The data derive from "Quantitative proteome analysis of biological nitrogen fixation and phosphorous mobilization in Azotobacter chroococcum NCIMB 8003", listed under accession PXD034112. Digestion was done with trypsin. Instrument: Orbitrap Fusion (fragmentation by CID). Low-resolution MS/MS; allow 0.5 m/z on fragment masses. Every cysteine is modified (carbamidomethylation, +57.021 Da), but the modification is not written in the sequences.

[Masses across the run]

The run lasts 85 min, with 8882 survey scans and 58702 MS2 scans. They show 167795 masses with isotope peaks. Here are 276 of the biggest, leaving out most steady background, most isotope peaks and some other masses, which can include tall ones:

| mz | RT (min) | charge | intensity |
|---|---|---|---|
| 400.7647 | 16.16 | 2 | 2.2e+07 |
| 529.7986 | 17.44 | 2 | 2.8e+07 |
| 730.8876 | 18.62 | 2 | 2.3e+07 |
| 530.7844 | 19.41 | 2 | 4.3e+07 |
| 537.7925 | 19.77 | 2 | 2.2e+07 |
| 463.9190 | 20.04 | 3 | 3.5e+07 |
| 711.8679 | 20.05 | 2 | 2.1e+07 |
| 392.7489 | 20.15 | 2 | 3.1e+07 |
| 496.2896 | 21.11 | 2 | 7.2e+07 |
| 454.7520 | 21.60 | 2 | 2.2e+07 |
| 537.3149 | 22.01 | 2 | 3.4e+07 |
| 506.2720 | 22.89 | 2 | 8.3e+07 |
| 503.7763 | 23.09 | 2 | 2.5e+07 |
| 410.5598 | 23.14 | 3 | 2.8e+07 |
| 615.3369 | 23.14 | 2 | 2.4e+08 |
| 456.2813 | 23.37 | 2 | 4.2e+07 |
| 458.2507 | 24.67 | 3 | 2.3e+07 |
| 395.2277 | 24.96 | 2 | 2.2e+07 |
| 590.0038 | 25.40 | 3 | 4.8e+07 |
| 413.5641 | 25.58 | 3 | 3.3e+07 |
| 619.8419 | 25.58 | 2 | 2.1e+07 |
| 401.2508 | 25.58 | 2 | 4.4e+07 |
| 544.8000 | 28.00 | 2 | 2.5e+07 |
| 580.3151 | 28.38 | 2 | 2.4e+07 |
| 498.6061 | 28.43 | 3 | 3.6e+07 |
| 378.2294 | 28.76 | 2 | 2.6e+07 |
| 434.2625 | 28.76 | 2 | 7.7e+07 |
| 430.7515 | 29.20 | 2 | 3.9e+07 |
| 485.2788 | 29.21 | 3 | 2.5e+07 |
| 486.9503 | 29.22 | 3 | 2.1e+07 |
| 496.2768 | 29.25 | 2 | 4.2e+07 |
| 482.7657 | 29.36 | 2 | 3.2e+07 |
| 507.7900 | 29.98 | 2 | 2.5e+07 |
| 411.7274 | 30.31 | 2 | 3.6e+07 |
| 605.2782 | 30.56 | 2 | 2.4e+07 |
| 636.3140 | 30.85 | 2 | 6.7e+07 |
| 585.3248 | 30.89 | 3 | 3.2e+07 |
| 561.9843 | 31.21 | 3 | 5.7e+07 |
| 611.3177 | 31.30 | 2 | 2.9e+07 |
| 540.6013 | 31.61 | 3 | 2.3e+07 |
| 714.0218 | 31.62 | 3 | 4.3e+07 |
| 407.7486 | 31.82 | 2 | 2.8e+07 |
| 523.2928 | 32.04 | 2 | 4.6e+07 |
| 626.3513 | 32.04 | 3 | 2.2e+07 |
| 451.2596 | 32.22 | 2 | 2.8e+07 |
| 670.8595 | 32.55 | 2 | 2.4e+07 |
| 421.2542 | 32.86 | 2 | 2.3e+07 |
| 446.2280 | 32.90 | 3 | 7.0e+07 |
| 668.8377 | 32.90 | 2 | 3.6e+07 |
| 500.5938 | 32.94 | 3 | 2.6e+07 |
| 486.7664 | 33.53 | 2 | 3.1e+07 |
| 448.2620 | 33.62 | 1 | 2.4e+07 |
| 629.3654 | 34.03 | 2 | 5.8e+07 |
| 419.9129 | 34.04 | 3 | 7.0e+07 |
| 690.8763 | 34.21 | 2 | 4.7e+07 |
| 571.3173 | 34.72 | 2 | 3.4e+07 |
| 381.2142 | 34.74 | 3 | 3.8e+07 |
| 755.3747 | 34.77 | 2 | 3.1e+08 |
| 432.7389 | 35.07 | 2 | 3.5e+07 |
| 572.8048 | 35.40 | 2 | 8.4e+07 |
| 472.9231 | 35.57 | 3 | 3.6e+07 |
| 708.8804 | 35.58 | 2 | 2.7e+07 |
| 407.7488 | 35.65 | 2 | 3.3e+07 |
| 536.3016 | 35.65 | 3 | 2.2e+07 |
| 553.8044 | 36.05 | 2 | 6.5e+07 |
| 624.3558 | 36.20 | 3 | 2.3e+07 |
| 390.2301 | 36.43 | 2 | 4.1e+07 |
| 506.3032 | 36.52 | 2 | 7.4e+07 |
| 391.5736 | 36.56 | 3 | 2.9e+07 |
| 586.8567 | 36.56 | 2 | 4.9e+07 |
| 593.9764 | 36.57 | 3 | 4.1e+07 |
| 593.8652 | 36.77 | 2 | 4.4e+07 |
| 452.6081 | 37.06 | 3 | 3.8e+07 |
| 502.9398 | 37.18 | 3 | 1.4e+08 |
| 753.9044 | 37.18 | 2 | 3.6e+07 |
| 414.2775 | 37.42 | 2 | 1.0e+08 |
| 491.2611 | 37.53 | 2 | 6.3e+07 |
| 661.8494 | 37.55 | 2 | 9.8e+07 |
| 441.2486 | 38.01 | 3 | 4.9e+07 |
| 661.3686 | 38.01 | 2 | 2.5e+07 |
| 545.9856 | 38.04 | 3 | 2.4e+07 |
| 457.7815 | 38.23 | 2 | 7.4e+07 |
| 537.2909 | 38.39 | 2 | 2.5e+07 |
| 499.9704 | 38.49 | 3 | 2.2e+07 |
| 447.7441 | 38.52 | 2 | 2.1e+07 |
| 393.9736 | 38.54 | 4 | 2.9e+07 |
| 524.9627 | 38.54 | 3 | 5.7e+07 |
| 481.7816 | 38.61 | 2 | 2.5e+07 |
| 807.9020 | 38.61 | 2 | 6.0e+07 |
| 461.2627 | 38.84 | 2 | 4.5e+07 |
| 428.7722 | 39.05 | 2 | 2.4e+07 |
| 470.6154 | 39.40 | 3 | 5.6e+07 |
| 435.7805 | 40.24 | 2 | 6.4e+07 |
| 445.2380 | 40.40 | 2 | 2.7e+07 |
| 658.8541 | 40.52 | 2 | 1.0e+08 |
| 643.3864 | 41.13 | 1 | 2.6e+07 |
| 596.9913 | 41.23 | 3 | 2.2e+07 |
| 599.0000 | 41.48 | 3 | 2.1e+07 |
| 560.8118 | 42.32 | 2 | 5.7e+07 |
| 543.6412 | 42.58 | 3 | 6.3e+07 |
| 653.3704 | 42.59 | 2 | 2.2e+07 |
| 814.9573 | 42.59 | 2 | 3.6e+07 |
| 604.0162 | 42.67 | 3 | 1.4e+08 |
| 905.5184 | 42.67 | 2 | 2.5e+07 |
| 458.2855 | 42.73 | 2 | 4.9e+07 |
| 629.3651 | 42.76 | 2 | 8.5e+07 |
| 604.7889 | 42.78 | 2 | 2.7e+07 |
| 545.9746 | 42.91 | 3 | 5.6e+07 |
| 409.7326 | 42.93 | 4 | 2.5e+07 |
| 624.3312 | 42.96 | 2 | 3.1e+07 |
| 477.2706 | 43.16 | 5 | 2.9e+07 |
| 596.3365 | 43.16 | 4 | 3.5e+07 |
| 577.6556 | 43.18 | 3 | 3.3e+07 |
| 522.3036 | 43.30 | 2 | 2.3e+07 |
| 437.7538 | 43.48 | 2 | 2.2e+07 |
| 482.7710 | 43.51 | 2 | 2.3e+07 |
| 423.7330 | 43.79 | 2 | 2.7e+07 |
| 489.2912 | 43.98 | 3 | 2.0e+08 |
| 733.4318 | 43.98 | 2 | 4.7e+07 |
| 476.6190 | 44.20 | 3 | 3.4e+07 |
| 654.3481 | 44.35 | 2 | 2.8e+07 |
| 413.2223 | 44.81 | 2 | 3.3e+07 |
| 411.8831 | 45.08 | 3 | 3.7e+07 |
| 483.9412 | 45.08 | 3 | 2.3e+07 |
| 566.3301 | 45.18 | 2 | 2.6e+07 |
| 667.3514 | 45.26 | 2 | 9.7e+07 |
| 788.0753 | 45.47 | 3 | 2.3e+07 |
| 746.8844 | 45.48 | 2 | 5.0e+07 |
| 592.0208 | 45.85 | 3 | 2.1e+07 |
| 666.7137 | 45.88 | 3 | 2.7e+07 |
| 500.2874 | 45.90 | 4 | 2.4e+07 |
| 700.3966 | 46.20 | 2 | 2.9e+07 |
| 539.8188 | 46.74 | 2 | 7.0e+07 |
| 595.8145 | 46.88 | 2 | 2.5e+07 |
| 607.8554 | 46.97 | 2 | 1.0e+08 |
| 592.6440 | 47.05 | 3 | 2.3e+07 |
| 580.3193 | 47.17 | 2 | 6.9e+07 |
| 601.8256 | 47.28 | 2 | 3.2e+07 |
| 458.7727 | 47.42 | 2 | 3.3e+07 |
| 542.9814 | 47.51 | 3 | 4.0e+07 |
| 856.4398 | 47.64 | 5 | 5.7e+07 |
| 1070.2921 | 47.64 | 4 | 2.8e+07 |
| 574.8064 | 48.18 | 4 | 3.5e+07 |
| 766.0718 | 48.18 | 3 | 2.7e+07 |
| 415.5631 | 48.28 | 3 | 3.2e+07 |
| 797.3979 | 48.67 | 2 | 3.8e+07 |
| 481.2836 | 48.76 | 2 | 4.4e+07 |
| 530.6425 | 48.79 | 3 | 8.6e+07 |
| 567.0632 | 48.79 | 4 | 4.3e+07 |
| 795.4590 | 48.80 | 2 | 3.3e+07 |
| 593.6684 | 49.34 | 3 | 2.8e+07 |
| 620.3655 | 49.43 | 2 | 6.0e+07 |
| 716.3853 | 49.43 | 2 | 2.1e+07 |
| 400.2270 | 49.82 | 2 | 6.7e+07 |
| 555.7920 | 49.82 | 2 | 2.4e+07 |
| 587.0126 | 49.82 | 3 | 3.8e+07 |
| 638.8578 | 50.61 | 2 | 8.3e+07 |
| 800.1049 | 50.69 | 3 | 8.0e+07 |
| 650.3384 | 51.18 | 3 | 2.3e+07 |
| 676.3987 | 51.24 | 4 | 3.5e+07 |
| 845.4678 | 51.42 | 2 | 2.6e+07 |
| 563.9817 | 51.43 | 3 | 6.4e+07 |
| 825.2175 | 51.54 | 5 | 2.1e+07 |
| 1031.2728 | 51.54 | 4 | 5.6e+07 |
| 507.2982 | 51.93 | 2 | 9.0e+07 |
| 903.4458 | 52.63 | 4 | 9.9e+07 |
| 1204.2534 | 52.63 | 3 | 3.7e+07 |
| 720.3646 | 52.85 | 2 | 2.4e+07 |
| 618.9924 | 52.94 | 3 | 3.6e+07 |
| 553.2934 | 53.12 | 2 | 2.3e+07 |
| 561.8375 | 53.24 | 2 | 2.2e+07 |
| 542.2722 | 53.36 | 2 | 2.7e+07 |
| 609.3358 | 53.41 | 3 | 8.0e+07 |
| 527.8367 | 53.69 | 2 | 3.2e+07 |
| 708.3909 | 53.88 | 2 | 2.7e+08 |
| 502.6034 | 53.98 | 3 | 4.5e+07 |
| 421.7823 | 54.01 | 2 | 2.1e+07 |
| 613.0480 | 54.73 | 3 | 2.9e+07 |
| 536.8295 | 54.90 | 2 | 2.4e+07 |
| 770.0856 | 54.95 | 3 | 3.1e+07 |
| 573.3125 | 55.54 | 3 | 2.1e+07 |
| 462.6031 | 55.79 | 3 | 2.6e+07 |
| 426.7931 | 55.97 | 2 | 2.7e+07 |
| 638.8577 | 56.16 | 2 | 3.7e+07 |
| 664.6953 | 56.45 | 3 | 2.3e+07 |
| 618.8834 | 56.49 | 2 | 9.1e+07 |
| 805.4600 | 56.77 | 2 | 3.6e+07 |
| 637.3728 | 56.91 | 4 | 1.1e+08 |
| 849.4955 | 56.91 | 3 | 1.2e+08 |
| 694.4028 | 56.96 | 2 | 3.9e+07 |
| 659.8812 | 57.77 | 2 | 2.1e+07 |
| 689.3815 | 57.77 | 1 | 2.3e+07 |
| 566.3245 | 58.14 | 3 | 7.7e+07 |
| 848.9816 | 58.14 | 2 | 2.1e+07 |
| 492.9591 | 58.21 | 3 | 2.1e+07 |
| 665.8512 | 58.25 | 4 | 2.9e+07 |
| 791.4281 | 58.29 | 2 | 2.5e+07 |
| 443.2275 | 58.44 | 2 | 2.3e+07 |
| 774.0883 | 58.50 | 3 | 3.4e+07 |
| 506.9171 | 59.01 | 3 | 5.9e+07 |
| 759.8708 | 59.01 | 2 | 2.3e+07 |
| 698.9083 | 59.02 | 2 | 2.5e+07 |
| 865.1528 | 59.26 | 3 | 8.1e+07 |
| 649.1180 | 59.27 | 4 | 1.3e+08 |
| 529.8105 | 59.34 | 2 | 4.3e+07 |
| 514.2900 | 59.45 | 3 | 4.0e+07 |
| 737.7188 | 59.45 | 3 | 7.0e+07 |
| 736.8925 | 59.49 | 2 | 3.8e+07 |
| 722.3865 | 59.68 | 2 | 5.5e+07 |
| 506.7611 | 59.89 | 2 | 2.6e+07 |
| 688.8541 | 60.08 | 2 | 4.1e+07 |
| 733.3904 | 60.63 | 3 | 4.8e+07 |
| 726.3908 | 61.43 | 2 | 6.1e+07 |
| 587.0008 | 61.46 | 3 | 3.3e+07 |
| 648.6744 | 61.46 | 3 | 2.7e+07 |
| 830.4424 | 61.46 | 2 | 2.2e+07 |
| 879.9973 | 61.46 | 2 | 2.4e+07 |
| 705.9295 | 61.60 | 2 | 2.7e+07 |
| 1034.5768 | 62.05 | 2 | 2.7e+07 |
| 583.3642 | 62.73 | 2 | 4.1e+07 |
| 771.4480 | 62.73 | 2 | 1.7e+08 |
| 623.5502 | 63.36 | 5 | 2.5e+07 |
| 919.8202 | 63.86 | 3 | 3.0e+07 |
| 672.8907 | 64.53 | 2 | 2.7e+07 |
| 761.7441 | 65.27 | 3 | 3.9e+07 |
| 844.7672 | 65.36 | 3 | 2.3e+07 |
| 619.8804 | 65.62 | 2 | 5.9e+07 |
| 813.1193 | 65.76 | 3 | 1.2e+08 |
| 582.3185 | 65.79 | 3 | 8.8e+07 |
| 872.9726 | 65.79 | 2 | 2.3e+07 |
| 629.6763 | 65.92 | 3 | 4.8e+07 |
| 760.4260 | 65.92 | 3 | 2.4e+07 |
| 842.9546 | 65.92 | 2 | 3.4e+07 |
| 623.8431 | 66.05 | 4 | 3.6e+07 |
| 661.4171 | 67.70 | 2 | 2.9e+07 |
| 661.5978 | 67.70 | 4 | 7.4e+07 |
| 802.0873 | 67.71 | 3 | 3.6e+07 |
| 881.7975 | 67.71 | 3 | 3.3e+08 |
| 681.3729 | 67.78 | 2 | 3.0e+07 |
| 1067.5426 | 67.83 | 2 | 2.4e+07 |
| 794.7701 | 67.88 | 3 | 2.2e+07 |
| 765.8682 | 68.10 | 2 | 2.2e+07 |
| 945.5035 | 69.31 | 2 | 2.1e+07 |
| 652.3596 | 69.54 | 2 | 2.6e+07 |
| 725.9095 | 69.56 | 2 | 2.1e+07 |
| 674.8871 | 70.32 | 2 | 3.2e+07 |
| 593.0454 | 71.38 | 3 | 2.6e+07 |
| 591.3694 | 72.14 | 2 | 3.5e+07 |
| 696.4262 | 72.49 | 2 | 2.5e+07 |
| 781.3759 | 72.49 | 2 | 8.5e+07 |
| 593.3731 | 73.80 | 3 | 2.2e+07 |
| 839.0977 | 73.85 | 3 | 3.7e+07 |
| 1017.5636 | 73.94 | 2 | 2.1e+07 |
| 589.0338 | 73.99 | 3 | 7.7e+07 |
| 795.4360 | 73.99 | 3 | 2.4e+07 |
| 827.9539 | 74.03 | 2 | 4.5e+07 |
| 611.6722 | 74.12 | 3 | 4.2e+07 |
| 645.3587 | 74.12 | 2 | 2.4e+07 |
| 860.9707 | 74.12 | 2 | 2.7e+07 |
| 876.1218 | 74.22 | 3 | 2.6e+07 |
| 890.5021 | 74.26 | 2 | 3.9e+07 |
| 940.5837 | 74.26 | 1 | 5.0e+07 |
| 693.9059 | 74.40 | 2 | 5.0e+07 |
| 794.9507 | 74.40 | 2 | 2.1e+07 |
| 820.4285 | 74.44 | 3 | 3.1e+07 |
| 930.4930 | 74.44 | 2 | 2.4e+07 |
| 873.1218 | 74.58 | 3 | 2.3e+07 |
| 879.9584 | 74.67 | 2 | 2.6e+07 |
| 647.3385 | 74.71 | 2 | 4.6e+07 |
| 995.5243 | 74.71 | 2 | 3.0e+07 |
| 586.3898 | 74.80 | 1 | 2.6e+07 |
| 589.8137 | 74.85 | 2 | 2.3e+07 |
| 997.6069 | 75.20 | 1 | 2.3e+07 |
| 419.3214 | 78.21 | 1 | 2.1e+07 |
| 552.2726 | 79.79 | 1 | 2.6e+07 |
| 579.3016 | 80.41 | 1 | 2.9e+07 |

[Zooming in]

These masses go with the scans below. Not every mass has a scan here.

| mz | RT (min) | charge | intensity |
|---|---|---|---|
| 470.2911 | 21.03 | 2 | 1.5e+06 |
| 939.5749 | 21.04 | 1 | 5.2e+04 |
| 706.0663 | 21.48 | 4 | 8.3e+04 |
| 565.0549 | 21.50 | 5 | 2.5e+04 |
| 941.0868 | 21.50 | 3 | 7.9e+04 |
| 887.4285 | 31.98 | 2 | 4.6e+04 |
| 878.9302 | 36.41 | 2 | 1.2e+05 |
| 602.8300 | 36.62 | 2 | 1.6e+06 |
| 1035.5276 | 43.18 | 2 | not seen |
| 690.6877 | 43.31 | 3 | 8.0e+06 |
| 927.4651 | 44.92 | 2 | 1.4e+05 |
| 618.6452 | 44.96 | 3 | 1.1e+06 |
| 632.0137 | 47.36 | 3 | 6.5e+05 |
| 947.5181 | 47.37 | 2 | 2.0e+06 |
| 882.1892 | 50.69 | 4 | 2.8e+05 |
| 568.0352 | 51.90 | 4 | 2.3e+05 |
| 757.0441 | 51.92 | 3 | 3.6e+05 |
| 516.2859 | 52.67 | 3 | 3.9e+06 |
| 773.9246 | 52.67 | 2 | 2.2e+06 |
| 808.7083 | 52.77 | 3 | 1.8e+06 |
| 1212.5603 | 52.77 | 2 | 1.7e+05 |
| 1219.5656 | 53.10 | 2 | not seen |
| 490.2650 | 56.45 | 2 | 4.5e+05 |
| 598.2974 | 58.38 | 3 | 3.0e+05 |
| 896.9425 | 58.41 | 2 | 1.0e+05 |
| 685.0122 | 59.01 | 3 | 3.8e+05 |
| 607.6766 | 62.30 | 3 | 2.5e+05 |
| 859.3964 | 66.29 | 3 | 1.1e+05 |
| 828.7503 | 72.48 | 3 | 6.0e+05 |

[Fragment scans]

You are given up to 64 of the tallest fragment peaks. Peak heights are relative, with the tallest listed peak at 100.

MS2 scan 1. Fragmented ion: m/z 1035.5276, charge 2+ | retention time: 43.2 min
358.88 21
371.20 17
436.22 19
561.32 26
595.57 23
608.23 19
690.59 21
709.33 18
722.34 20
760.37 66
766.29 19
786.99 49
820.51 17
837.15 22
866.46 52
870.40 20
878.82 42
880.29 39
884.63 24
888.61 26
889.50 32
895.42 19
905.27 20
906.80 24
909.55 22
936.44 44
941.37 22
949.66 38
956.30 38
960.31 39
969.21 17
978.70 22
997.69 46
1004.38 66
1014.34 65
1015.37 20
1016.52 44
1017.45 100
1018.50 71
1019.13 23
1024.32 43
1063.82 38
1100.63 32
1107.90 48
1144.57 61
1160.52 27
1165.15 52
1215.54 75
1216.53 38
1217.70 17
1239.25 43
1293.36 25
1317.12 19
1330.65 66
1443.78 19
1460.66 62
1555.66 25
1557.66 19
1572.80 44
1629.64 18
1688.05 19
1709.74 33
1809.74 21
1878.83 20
Peak identities:
561.32,y5
760.37,y7
888.61,y8
1016.52,y9
1144.57,y10
1215.54,y11
608.23,y11²⁺
1330.65,y12
1572.80,y14
786.99,y14²⁺
878.82,y16²⁺
936.44,y17²⁺
1709.74,b16
870.40,y8-H2O
1555.66,y14-NH3
722.34,b7-H2O
1878.83,b18-NH3
1216.53,y11 isotope
Candidate sequences:
1) QANAIIEDAKQQAQAEGER: very strong, 99%

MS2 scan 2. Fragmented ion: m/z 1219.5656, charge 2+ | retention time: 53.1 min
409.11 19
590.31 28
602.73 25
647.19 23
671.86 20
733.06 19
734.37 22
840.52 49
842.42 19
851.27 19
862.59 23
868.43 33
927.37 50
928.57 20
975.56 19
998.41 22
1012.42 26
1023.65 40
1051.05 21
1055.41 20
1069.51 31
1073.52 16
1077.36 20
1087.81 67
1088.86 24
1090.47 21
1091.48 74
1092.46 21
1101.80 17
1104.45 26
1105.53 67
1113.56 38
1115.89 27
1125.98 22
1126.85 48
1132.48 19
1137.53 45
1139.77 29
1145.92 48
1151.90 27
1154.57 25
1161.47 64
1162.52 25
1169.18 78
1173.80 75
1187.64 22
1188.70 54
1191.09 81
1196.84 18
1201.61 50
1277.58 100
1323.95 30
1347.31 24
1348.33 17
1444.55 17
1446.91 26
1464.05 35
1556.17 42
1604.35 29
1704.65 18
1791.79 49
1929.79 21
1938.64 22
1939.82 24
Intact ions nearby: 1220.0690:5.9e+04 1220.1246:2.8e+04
Peak identities:
590.31,y5
840.52,y7
927.37,y8
1090.47,y9
1161.47,y10
1704.65,y15
1791.79,y16
1938.64,y17
647.19,b5
734.37,b6
862.59,b7
1091.48,b9
1277.58,b11
1444.55,y13-H2O
1073.52,b9-H2O or y9-NH3
1092.46,b9 isotope
1939.82,y17 isotope
Candidate sequences:
1) KLEEFSQNDADAYSYSGALCR(me): moderate, 80%

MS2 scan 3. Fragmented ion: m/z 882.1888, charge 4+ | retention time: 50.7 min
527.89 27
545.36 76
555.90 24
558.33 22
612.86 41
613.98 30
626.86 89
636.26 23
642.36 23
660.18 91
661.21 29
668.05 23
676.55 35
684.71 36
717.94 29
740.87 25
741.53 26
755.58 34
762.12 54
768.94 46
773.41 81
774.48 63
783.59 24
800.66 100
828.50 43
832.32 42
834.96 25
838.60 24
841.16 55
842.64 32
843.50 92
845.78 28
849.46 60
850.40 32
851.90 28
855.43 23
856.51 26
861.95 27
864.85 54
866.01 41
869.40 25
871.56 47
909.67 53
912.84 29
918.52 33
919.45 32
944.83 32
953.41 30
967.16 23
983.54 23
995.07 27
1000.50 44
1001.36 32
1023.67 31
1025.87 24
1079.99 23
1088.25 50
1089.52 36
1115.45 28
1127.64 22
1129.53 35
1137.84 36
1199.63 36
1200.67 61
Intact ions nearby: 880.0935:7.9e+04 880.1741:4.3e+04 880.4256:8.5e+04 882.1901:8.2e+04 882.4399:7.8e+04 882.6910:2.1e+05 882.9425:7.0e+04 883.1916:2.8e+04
Peak identities:
545.36,y4
660.18,y5
773.41,y6
1000.50,y8
1023.67,y17²⁺
1088.25,y18²⁺
1137.84,y19²⁺
1115.45,b11
558.33,b11²⁺
626.86,b12²⁺
676.55,b13²⁺
740.87,b14²⁺
841.16,b16²⁺
909.67,b17²⁺
953.41,b18²⁺
1199.63,b22²⁺
642.36,y5-H2O
869.40,y7-NH3
983.54,y8-NH3
856.51,b8-NH3
661.21,y5 isotope
1001.36,y8 isotope
Candidate sequences:
1) AVNDRFGIANGHVETVHSYTNDQNLIDNFHK: very strong, 98%

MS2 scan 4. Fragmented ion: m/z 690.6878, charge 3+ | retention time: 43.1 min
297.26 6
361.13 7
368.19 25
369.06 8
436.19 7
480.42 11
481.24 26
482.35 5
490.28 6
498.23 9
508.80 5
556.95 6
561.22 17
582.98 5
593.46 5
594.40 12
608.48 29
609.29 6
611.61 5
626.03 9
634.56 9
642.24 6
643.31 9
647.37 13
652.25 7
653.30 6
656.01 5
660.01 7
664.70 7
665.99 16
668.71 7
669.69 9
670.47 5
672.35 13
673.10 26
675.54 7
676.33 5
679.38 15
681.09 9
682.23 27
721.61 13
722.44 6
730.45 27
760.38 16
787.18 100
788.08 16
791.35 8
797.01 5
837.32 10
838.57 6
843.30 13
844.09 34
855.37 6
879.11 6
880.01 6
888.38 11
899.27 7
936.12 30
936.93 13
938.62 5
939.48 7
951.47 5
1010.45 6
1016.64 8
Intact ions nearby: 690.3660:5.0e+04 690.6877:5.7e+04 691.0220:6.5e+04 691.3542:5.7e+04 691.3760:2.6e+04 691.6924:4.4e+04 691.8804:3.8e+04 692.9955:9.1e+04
Same neutral mass as scan 1, at another charge and at about the same time. The peaks in common include scan 1's y5, y7, y8, y9, y11²⁺, y14²⁺, y16²⁺ and y17²⁺.
Peak identities:
361.13,y3
490.28,y4
561.22,y5
760.38,y7
888.38,y8
1016.64,y9
508.80,y9²⁺
608.48,y11²⁺
665.99,y12²⁺
730.45,y13²⁺
787.18,y14²⁺
843.30,y15²⁺
879.11,y16²⁺
936.12,y17²⁺
498.23,b5
656.01,b12²⁺
791.35,b15²⁺
672.35,y6-NH3
368.19,b4-NH3
837.32,b8-H2O
369.06,b4-NH3 isotope
Candidate sequences:
1) QANAIIEDAKQQAQAEGER: very strong, 99%

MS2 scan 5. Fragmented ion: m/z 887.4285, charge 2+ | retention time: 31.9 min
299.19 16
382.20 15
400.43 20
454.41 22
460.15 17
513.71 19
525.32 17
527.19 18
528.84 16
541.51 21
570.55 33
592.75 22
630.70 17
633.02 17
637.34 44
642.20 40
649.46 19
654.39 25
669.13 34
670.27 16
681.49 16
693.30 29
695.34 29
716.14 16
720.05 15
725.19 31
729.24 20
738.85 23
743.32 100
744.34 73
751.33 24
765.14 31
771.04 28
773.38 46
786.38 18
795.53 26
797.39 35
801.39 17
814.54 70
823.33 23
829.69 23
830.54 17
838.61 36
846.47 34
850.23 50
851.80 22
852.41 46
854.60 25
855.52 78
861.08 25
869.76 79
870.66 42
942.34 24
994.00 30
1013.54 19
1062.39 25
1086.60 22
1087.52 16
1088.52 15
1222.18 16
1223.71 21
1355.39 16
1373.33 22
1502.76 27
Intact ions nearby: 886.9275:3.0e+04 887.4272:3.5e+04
Peak identities:
400.43,y3
743.32,y6
814.54,y7
1086.60,y10
382.20,y3-H2O
1013.54,b12-NH3
942.34,y8 or b11-NH3
1087.52,y10 isotope
Candidate sequences:
1) EEGAAGTASGQAPM(ox)VQPR as its M+1 isotope: moderate, 75%

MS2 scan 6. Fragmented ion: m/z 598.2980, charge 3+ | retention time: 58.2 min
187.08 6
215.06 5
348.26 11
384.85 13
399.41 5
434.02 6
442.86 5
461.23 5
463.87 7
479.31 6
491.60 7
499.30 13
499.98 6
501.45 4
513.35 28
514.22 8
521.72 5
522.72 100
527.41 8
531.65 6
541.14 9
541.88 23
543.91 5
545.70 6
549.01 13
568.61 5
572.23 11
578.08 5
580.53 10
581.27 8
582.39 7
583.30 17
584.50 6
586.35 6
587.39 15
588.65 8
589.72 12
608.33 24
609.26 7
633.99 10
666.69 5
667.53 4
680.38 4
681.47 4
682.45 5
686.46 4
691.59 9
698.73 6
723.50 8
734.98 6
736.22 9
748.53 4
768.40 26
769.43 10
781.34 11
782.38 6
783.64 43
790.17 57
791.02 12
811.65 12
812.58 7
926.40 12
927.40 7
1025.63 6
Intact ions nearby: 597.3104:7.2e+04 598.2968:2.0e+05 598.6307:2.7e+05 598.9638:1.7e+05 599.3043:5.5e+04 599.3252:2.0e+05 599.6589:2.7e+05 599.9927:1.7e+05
Peak identities:
348.26,y3
461.23,y4
608.33,y5
768.40,y6
384.85,y6²⁺
790.17,y13²⁺
215.06,b2
583.30,b5
926.40,b8
463.87,b8²⁺
1025.63,b9
513.35,b9²⁺
723.50,b12²⁺
680.38,b6-H2O
187.08,a2
609.26,y5 isotope
769.43,y6 isotope
927.40,b8 isotope
Candidate sequences:
1) DVPRDDLDVCFINSK: very strong, 99%

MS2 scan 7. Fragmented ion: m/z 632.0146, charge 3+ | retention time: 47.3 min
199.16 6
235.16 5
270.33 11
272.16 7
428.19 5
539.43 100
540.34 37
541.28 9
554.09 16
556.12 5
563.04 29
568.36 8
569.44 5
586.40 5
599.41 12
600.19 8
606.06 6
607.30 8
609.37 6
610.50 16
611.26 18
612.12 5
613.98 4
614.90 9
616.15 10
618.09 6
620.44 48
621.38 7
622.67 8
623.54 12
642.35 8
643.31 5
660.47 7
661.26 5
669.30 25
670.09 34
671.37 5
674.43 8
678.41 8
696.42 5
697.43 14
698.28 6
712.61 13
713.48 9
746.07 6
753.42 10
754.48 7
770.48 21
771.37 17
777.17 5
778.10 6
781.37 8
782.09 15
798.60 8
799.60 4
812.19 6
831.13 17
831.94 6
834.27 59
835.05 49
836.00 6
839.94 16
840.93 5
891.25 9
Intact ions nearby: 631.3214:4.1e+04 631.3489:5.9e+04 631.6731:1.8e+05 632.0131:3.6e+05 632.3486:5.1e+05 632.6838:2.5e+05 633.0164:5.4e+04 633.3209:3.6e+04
Peak identities:
272.16,y2
539.43,y5
270.33,y5²⁺
610.50,y6
697.43,y7
798.60,y8
563.04,y12²⁺
199.16,b2
428.19,b4
642.35,b6
770.48,b7
599.41,b12²⁺
678.41,b14²⁺
812.19,b17²⁺
554.09,y12-H2O²⁺
782.09,y16-H2O²⁺
753.42,b7-NH3 or b16-H2O²⁺
540.34,y5 isotope
698.28,y7 isotope
799.60,y8 isotope
Candidate sequences:
1) VVDNTLQPASATSAPAVPR: very strong, 99%

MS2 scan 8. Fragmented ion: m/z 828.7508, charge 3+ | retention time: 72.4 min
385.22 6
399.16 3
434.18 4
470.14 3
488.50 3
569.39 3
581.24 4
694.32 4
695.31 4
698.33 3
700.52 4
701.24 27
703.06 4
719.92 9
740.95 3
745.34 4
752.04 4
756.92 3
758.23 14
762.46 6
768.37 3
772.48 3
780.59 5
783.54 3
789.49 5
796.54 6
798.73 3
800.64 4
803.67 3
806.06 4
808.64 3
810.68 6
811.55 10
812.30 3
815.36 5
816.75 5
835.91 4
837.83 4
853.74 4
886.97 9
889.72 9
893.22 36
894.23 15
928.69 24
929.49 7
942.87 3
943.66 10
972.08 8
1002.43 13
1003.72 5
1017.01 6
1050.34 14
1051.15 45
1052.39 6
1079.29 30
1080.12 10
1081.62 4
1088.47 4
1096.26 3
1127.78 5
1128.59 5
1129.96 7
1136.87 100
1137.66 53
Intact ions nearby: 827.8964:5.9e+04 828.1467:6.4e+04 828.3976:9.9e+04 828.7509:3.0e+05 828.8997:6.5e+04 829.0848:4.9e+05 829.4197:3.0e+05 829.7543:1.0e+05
Peak identities:
796.54,y6
893.22,y15²⁺
928.69,y16²⁺
1002.43,y17²⁺
1050.34,y18²⁺
1079.29,y19²⁺
719.92,y19³⁺
1136.87,y20²⁺
758.23,y20³⁺
385.22,b4
815.36,b8
Candidate sequences:
1) VIDGPFADFNGVVEEVNYEKSR: strong, 90%

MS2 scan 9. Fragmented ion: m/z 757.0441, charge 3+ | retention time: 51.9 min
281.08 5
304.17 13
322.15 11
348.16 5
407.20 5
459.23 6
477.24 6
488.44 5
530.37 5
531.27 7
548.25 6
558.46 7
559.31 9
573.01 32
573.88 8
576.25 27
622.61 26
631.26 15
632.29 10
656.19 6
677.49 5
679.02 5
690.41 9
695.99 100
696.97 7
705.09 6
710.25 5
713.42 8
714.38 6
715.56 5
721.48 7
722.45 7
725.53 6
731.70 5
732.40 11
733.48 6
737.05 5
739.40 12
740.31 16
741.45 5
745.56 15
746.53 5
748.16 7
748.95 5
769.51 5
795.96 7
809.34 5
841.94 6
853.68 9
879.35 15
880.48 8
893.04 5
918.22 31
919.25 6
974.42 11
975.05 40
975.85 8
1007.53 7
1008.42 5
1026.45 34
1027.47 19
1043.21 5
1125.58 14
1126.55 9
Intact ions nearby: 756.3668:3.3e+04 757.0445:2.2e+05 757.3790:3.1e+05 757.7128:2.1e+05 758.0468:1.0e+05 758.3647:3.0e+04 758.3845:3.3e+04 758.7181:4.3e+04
Peak identities:
304.17,y2
631.26,y5
732.40,y6
879.35,y7
1026.45,y8
1125.58,y9
795.96,y13²⁺
853.68,y14²⁺
918.22,y15²⁺
322.15,b3
1007.53,b9
573.01,b10²⁺
622.61,b11²⁺
695.99,b12²⁺
769.51,b13²⁺
407.20,a4
974.42,y16²⁺ or b17-H2O²⁺
733.48,y6 isotope
880.48,y7 isotope
1027.47,y8 isotope
1126.55,y9 isotope
Candidate sequences:
1) AIHIEDEQAHVFFTPTEER: very strong, 99%

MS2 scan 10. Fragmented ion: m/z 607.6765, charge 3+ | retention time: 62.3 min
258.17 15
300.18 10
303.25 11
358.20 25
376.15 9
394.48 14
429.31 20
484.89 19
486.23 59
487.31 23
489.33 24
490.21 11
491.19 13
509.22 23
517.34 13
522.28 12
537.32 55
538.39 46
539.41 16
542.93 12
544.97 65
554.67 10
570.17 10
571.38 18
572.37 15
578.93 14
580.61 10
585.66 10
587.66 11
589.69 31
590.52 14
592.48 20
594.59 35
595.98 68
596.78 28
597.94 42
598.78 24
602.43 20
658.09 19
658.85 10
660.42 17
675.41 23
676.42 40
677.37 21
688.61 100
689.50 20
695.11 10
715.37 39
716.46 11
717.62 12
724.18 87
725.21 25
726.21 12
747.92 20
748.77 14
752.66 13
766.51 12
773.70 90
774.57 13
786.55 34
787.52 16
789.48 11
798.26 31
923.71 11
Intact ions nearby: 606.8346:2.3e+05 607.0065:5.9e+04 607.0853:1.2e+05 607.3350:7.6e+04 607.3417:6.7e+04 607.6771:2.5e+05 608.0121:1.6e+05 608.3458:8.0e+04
Peak identities:
303.25,y3
489.33,y4
602.43,y5
715.37,y6
786.55,y7
923.71,y8
688.61,y13²⁺
724.18,y14²⁺
773.70,y15²⁺
258.17,b2-H2O
429.31,b4-NH3
544.97,b11-H2O²⁺
358.20,b3-NH3 or y6²⁺
716.46,y6 isotope
787.52,y7 isotope
Candidate sequences:
1) QFVAGLPANHALLWGAR: strong, 95%

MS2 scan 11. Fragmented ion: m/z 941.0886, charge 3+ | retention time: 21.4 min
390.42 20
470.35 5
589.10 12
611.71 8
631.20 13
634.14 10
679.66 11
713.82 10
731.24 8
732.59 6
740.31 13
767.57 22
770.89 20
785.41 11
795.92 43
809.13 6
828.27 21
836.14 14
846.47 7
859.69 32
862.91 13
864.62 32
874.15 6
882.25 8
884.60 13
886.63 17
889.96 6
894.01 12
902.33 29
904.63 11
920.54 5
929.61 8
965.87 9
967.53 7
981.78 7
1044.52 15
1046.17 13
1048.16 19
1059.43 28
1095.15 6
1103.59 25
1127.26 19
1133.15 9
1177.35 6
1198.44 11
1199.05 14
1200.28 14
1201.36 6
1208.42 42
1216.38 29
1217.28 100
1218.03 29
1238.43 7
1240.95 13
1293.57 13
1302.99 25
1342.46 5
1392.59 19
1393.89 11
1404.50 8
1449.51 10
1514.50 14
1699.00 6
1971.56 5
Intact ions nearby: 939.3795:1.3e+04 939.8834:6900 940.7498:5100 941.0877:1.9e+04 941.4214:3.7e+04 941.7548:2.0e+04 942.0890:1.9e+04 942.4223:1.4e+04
Peak identities:
631.20,y6
732.59,y7
846.47,y8
1392.59,y13
740.31,y14²⁺
902.33,y16²⁺
965.87,y17²⁺
1046.17,y18²⁺
1216.38,y21²⁺
864.62,y22³⁺
731.24,b7
1342.46,b11
1238.43,b22²⁺
1302.99,b23²⁺
1293.57,b23-H2O²⁺
1103.59,y19²⁺ or y10-NH3
Candidate sequences:
1) TGACPEDCKYCSQSGHHNTGLDKAK: very strong, 99%

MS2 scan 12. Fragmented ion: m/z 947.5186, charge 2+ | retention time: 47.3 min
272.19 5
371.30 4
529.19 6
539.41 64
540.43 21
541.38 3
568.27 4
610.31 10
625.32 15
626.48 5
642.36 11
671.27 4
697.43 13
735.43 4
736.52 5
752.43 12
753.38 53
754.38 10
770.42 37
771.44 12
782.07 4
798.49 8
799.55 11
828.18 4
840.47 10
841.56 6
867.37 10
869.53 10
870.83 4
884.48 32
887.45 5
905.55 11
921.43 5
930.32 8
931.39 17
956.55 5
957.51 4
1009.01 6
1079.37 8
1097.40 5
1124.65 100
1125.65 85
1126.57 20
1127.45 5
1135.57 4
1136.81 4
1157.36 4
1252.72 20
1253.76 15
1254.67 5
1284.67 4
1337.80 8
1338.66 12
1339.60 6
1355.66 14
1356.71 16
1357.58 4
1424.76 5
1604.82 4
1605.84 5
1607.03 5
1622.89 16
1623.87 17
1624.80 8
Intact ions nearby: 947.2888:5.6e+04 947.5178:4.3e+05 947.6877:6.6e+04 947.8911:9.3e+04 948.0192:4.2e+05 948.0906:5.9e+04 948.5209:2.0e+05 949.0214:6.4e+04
The same neutral mass as scan 7, in a different charge state and at about the same time. Recurring here: that scan's b6, b7, y2, y5, y6, y7 and y8.
Peak identities:
272.19,y2
371.30,y3
539.41,y5
610.31,y6
697.43,y7
798.49,y8
869.53,y9
956.55,y10
1124.65,y12
1252.72,y13
529.19,b5
642.36,b6
770.42,b7
867.37,b8
1284.67,b13
1355.66,b14
1622.89,b17
782.07,y16-H2O²⁺
625.32,b6-NH3
752.43,b7-H2O
753.38,b7-NH3
921.43,b9-NH3
1337.80,b14-H2O
1338.66,b14-NH3
1604.82,b17-H2O
1605.84,b17-NH3
1424.76,a15
540.43,y5 isotope
626.48,b6-NH3 isotope
754.38,b7-NH3 isotope
771.44,b7 isotope
957.51,y10 isotope
1125.65,y12 isotope
1253.76,y13 isotope
1339.60,b14-NH3 isotope
1607.03,b17-NH3 isotope
1623.87,b17 isotope
Candidate sequences:
1) VVDNTLQPASATSAPAVPR: very strong, 99%

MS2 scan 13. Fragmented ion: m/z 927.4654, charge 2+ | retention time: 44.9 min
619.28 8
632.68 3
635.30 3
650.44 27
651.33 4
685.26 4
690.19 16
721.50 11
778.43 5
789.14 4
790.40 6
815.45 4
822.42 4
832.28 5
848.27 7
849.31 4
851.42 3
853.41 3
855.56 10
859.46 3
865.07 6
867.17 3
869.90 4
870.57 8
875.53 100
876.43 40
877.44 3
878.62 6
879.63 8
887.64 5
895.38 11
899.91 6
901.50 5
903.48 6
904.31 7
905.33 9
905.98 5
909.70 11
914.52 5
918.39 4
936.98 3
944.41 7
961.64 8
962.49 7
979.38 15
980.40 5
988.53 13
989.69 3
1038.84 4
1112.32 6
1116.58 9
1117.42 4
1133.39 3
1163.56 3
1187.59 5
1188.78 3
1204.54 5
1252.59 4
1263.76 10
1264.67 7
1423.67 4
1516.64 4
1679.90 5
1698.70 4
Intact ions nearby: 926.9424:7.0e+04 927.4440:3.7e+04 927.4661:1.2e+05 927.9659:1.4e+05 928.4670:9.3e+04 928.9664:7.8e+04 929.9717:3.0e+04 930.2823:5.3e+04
Peak identities:
650.44,y5
721.50,y6
778.43,y7
875.53,y8
988.53,y9
1116.58,y10
1263.76,y11
1423.67,y12
870.57,y15²⁺
979.38,b9
1204.54,b12
1516.64,b15
1679.90,b16
1187.59,b12-NH3
651.33,y5 isotope
876.43,y8 isotope
980.40,b9 isotope
989.69,y9 isotope
1117.42,y10 isotope
1188.78,b12-NH3 isotope
1264.67,y11 isotope
Candidate sequences:
1) GGTQSCFQLPGAPSKYR: very strong, 99%

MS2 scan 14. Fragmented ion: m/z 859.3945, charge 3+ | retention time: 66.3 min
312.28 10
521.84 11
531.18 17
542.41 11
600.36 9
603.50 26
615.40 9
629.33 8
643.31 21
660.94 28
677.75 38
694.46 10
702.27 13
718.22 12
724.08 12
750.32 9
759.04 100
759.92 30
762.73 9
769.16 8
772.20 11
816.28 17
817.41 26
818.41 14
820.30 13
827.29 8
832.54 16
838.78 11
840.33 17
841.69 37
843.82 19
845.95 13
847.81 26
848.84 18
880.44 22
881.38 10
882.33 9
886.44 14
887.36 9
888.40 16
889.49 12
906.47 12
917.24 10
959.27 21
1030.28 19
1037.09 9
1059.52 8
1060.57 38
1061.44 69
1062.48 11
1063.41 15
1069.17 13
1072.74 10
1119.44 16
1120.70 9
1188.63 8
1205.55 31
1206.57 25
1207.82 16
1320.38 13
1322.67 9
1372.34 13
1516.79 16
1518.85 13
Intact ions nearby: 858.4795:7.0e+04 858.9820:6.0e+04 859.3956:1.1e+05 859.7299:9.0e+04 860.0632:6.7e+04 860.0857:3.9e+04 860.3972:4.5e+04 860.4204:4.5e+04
Peak identities:
694.46,y6
880.44,y7
1205.55,y10
603.50,y10²⁺
660.94,y11²⁺
1516.79,y13
759.04,y13²⁺
702.27,b5
1060.57,b8
677.75,b11-H2O²⁺ or b11-NH3²⁺
881.38,y7 isotope
1206.57,y10 isotope
Candidate sequences:
1) HYWTNEQTPVDPDIWMESAEK: strong, 85%

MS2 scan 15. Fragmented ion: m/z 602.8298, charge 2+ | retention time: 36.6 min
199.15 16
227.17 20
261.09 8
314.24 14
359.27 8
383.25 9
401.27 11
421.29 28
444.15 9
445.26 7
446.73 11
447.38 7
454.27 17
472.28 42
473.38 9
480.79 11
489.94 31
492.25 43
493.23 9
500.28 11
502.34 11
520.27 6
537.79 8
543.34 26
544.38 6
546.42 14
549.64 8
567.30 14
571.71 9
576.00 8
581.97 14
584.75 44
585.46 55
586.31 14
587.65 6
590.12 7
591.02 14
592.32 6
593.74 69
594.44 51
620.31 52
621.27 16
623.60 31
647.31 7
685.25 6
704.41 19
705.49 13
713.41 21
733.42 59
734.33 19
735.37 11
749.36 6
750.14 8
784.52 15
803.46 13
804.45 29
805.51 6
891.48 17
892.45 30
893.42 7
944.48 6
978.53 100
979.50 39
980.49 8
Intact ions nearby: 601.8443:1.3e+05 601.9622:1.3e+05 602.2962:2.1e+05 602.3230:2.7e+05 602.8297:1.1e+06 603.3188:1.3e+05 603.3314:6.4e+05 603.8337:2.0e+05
Peak identities:
261.09,y2
421.29,y3
492.25,y4
620.31,y5
733.42,y6
804.45,y7
891.48,y8
978.53,y9
489.94,y9²⁺
546.42,y10²⁺
227.17,b2
314.24,b3
401.27,b4
472.28,b5
585.46,b6
713.41,b7
784.52,b8
944.48,b9
383.25,b4-H2O
454.27,b5-H2O
567.30,b6-H2O
199.15,a2
593.74,p-H2O²⁺
473.38,b5 isotope
493.23,y4 isotope
586.31,b6 isotope
621.27,y5 isotope
734.33,y6 isotope
805.51,y7 isotope
979.50,y9 isotope
Candidate sequences:
1) LLSSAIQACNK: very strong, 99%

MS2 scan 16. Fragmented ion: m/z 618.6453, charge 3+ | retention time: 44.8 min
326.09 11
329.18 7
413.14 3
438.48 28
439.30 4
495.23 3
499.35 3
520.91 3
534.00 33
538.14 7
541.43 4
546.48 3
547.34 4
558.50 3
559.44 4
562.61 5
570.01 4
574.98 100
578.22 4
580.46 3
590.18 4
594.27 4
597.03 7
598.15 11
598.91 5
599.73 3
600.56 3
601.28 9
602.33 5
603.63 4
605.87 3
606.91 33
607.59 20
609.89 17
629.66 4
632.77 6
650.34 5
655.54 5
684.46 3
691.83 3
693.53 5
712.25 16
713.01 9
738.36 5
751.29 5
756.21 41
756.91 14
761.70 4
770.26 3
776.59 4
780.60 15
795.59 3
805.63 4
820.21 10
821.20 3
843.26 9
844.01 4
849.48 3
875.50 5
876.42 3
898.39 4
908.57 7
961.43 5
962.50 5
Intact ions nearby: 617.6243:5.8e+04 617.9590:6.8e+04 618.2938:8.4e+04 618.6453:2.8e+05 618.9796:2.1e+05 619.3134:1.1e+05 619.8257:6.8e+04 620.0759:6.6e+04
Peak identities:
650.34,y5
875.50,y8
438.48,y8²⁺
712.25,y12²⁺
756.21,y13²⁺
820.21,y14²⁺
738.36,b7
326.09,b4-H2O or y5²⁺
876.42,y8 isotope
Candidate sequences:
1) GGTQSCFQLPGAPSKYR: very strong, 99%

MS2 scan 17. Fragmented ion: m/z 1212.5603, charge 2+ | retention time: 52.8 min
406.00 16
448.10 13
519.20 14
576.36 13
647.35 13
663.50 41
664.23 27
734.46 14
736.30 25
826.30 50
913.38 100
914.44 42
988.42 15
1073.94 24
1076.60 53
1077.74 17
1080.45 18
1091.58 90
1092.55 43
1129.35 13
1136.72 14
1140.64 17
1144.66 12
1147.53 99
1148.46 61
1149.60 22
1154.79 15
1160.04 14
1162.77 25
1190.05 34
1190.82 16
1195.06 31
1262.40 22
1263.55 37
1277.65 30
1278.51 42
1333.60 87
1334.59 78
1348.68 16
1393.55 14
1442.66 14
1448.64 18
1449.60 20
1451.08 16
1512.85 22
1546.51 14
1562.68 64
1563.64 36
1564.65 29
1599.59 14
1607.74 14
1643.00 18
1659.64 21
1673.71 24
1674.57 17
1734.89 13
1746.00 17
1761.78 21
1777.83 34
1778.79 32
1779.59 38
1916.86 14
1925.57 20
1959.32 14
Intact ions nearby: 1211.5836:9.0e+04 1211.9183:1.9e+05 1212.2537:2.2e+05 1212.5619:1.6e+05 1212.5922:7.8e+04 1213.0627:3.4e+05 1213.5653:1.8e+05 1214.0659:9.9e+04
Peak identities:
448.10,y3
519.20,y4
576.36,y5
663.50,y6
826.30,y7
913.38,y8
1076.60,y9
1147.53,y10
1262.40,y11
1333.60,y12
1448.64,y13
1562.68,y14
1777.83,y16
647.35,b5
734.46,b6
1091.58,b9
1162.77,b10
1277.65,b11
1348.68,b12
1761.78,b15
1673.71,y15-NH3
1144.66,b10-H2O
914.44,y8 isotope
1077.74,y9 isotope
1092.55,b9 isotope
1148.46,y10 isotope
1334.59,y12 isotope
1449.60,y13 isotope
1563.64,y14 isotope
1674.57,y15-NH3 isotope
1778.79,y16 isotope
Candidate sequences:
1) KLEEFSQNDADAYSYSGALCR: very strong, 99%

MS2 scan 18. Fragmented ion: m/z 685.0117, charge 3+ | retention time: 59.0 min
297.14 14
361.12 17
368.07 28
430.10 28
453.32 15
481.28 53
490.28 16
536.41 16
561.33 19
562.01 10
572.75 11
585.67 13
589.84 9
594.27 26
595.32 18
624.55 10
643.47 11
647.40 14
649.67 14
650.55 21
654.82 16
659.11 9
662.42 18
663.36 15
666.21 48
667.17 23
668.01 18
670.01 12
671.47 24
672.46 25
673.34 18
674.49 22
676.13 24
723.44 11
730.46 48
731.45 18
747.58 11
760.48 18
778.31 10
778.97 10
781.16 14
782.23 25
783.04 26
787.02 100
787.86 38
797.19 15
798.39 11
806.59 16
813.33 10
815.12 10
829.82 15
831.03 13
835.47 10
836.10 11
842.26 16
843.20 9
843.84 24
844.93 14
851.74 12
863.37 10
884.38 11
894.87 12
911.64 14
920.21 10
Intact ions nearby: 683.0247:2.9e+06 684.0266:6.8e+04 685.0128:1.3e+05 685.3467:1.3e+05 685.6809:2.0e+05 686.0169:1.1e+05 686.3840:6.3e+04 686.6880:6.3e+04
Compared with scan 1, this peptide measures about 17.03 Da lighter. The peaks in common include scan 1's y5, y7 and y14²⁺.
Peak identities:
361.12,y3
490.28,y4
561.33,y5
760.48,y7
572.75,y10²⁺
666.21,y12²⁺
730.46,y13²⁺
787.02,y14²⁺
297.14,b3
368.07,b4
481.28,b5
594.27,b6
723.44,b7
647.40,b12²⁺
Candidate sequences:
1) (pyro)-QANAIIEDAKQQAQAEGER: very strong, 99%

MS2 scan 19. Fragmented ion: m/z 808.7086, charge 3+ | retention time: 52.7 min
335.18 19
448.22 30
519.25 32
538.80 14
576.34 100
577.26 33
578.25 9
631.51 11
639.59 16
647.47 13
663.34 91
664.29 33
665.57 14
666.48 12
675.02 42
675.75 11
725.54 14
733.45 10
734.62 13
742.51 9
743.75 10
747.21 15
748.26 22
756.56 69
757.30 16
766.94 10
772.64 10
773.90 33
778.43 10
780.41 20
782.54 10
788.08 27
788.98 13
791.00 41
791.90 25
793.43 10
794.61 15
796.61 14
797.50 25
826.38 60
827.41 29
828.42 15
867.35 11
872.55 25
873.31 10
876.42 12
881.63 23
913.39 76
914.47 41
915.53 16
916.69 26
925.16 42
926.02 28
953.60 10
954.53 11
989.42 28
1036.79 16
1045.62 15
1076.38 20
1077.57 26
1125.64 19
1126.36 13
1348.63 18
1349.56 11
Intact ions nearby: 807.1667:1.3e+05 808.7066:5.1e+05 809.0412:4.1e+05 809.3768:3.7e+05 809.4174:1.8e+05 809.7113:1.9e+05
The same neutral mass as scan 17, in a different charge state and at about the same time. Recurring here: scan 17's b12, y3, y4, y5, y6, y7, y8 and y9.
Peak identities:
335.18,y2
448.22,y3
519.25,y4
576.34,y5
663.34,y6
826.38,y7
913.39,y8
1076.38,y9
538.80,y9²⁺
647.47,b5
639.59,b11²⁺
1348.63,b12
675.02,b12²⁺
756.56,b13²⁺
881.63,b15²⁺
925.16,b16²⁺
953.60,b17²⁺
989.42,b18²⁺
1045.62,b19²⁺
1125.64,b20²⁺
791.00,b14-H2O²⁺
872.55,b15-H2O²⁺
577.26,y5 isotope
664.29,y6 isotope
827.41,y7 isotope
914.47,y8 isotope
1349.56,b12 isotope
Candidate sequences:
1) KLEEFSQNDADAYSYSGALCR: very strong, 99%

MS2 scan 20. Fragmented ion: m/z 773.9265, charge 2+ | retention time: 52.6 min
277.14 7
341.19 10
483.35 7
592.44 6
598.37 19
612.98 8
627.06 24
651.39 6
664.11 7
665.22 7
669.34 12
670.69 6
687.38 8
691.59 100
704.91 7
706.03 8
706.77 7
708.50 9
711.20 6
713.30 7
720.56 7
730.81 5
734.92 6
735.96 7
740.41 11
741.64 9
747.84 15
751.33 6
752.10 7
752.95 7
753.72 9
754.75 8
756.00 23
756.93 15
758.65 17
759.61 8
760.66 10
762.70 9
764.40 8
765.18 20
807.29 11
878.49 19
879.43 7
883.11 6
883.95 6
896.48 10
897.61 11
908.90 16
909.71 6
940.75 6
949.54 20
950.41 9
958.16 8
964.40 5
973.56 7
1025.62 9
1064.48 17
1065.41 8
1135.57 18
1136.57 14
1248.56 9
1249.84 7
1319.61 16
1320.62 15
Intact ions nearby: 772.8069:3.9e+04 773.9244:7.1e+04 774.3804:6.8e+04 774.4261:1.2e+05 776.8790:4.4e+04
Peak identities:
807.29,y7
949.54,y9
1064.48,y10
1135.57,y11
1248.56,y12
1319.61,y13
483.35,b5
598.37,b6
669.34,b7
740.41,b8
896.48,b9
1025.62,b10
627.06,b13²⁺
691.59,b14²⁺
277.14,y2-H2O
878.49,y8 or b9-H2O
765.18,p-H2O²⁺
950.41,y9 isotope
1065.41,y10 isotope
1136.57,y11 isotope
1320.62,y13 isotope
Candidate sequences:
1) VKALADAAREGGLEF: very strong, 99%

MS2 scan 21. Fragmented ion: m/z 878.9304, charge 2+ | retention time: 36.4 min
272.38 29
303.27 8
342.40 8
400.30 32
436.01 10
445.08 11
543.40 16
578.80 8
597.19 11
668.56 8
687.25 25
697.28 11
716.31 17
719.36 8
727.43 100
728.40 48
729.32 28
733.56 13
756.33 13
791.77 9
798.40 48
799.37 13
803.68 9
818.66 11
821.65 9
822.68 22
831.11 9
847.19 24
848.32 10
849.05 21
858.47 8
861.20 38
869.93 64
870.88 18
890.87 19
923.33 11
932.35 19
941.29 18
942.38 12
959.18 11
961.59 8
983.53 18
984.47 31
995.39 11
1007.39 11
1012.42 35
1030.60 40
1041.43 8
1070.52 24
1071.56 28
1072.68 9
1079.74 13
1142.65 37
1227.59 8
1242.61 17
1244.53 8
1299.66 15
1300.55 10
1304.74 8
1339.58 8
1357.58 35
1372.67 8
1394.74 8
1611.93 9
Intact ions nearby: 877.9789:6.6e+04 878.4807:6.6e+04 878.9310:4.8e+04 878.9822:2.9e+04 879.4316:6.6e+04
Peak identities:
400.30,y3
727.43,y6
798.40,y7
983.53,y9
1070.52,y10
1242.61,y12
1299.66,y13
687.25,b8
1030.60,b12
1357.58,b15
756.33,b9-H2O
1012.42,b12-H2O
1339.58,b15-H2O
869.93,p-H2O²⁺
728.40,y6 isotope
799.37,y7 isotope
1300.55,y13 isotope
Candidate sequences:
1) EEGAAGTASGQAPMVQPR: very strong, 99%

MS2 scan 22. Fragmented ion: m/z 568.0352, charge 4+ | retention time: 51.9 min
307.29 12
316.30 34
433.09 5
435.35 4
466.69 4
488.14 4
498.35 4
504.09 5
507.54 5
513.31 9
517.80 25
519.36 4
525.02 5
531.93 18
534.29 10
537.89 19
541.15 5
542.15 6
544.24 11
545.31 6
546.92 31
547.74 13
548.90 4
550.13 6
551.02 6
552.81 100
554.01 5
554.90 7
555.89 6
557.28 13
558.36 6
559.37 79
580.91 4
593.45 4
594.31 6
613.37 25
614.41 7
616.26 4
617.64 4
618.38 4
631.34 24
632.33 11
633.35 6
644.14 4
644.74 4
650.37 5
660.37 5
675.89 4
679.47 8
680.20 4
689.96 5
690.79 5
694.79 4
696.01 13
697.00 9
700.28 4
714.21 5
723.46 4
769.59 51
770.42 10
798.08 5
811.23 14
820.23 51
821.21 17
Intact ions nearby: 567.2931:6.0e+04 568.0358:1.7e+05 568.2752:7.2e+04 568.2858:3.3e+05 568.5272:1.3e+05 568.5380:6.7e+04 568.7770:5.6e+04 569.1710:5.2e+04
Peak identities:
534.29,y4
631.34,y5
316.30,y5²⁺
435.35,b4
679.47,b6
769.59,b13²⁺
820.23,b14²⁺
546.92,b14³⁺
696.01,b12²⁺ or y17³⁺
632.33,y5 isotope
Candidate sequences:
1) AIHIEDEQAHVFFTPTEER: very strong, 99%

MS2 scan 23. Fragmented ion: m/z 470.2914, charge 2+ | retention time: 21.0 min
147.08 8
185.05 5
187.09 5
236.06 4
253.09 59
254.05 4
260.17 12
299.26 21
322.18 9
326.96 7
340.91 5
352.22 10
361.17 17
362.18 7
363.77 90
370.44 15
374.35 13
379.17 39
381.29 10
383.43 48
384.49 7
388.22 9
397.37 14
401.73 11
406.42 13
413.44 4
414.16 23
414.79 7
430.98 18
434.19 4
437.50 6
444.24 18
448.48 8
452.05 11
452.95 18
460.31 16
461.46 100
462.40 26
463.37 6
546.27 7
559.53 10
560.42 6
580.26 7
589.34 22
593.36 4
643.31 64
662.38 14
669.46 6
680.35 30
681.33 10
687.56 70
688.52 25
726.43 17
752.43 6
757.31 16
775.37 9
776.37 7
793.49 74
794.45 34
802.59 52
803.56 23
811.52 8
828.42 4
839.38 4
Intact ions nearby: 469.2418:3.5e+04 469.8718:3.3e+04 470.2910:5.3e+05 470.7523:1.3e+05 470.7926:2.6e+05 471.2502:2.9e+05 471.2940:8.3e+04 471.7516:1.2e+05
Peak identities:
147.08,y1
260.17,y2
460.31,y4
559.53,y5
687.56,y6
802.59,y7
401.73,y7²⁺
253.09,b2
381.29,b3
680.35,b6
793.49,b7
397.37,b7²⁺
669.46,y6-H2O
236.06,b2-NH3
662.38,b6-H2O
775.37,b7-H2O
461.46,p-H2O²⁺
681.33,b6 isotope
688.52,y6 isotope
794.45,b7 isotope
803.56,y7 isotope
Candidate sequences:
1) HDKVSIIK: very strong, 99%

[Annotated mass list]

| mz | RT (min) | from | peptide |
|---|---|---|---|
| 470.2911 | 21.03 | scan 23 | HDKVSIIK |
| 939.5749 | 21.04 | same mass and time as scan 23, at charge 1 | HDKVSIIK |
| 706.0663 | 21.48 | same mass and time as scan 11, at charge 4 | TGACPEDCKYCSQSGHHNTGLDKAK |
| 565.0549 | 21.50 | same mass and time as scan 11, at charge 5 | TGACPEDCKYCSQSGHHNTGLDKAK |
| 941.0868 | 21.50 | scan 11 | TGACPEDCKYCSQSGHHNTGLDKAK |
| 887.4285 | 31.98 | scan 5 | EEGAAGTASGQAPM(ox)VQPR as its M+1 isotope (uncertain) |
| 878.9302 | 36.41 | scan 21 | EEGAAGTASGQAPMVQPR |
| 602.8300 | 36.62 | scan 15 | LLSSAIQACNK |
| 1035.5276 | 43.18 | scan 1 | QANAIIEDAKQQAQAEGER |
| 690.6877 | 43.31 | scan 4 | QANAIIEDAKQQAQAEGER |
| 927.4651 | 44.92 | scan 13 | GGTQSCFQLPGAPSKYR |
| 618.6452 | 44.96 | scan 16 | GGTQSCFQLPGAPSKYR |
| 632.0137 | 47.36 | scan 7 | VVDNTLQPASATSAPAVPR |
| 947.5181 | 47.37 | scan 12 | VVDNTLQPASATSAPAVPR |
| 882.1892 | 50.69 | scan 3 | AVNDRFGIANGHVETVHSYTNDQNLIDNFHK |
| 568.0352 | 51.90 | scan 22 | AIHIEDEQAHVFFTPTEER |
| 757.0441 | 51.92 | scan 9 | AIHIEDEQAHVFFTPTEER |
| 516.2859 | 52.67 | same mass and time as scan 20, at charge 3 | VKALADAAREGGLEF |
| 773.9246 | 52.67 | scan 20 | VKALADAAREGGLEF |
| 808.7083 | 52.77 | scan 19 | KLEEFSQNDADAYSYSGALCR |
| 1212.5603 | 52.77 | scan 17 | KLEEFSQNDADAYSYSGALCR |
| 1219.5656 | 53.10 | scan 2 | KLEEFSQNDADAYSYSGALCR(me) (uncertain) |
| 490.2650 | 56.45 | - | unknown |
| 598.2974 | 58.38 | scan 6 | DVPRDDLDVCFINSK |
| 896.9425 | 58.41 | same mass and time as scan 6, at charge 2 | DVPRDDLDVCFINSK |
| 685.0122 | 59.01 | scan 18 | (pyro)-QANAIIEDAKQQAQAEGER |
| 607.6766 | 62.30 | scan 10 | QFVAGLPANHALLWGAR |
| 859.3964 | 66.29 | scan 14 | HYWTNEQTPVDPDIWMESAEK |
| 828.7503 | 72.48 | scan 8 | VIDGPFADFNGVVEEVNYEKSR |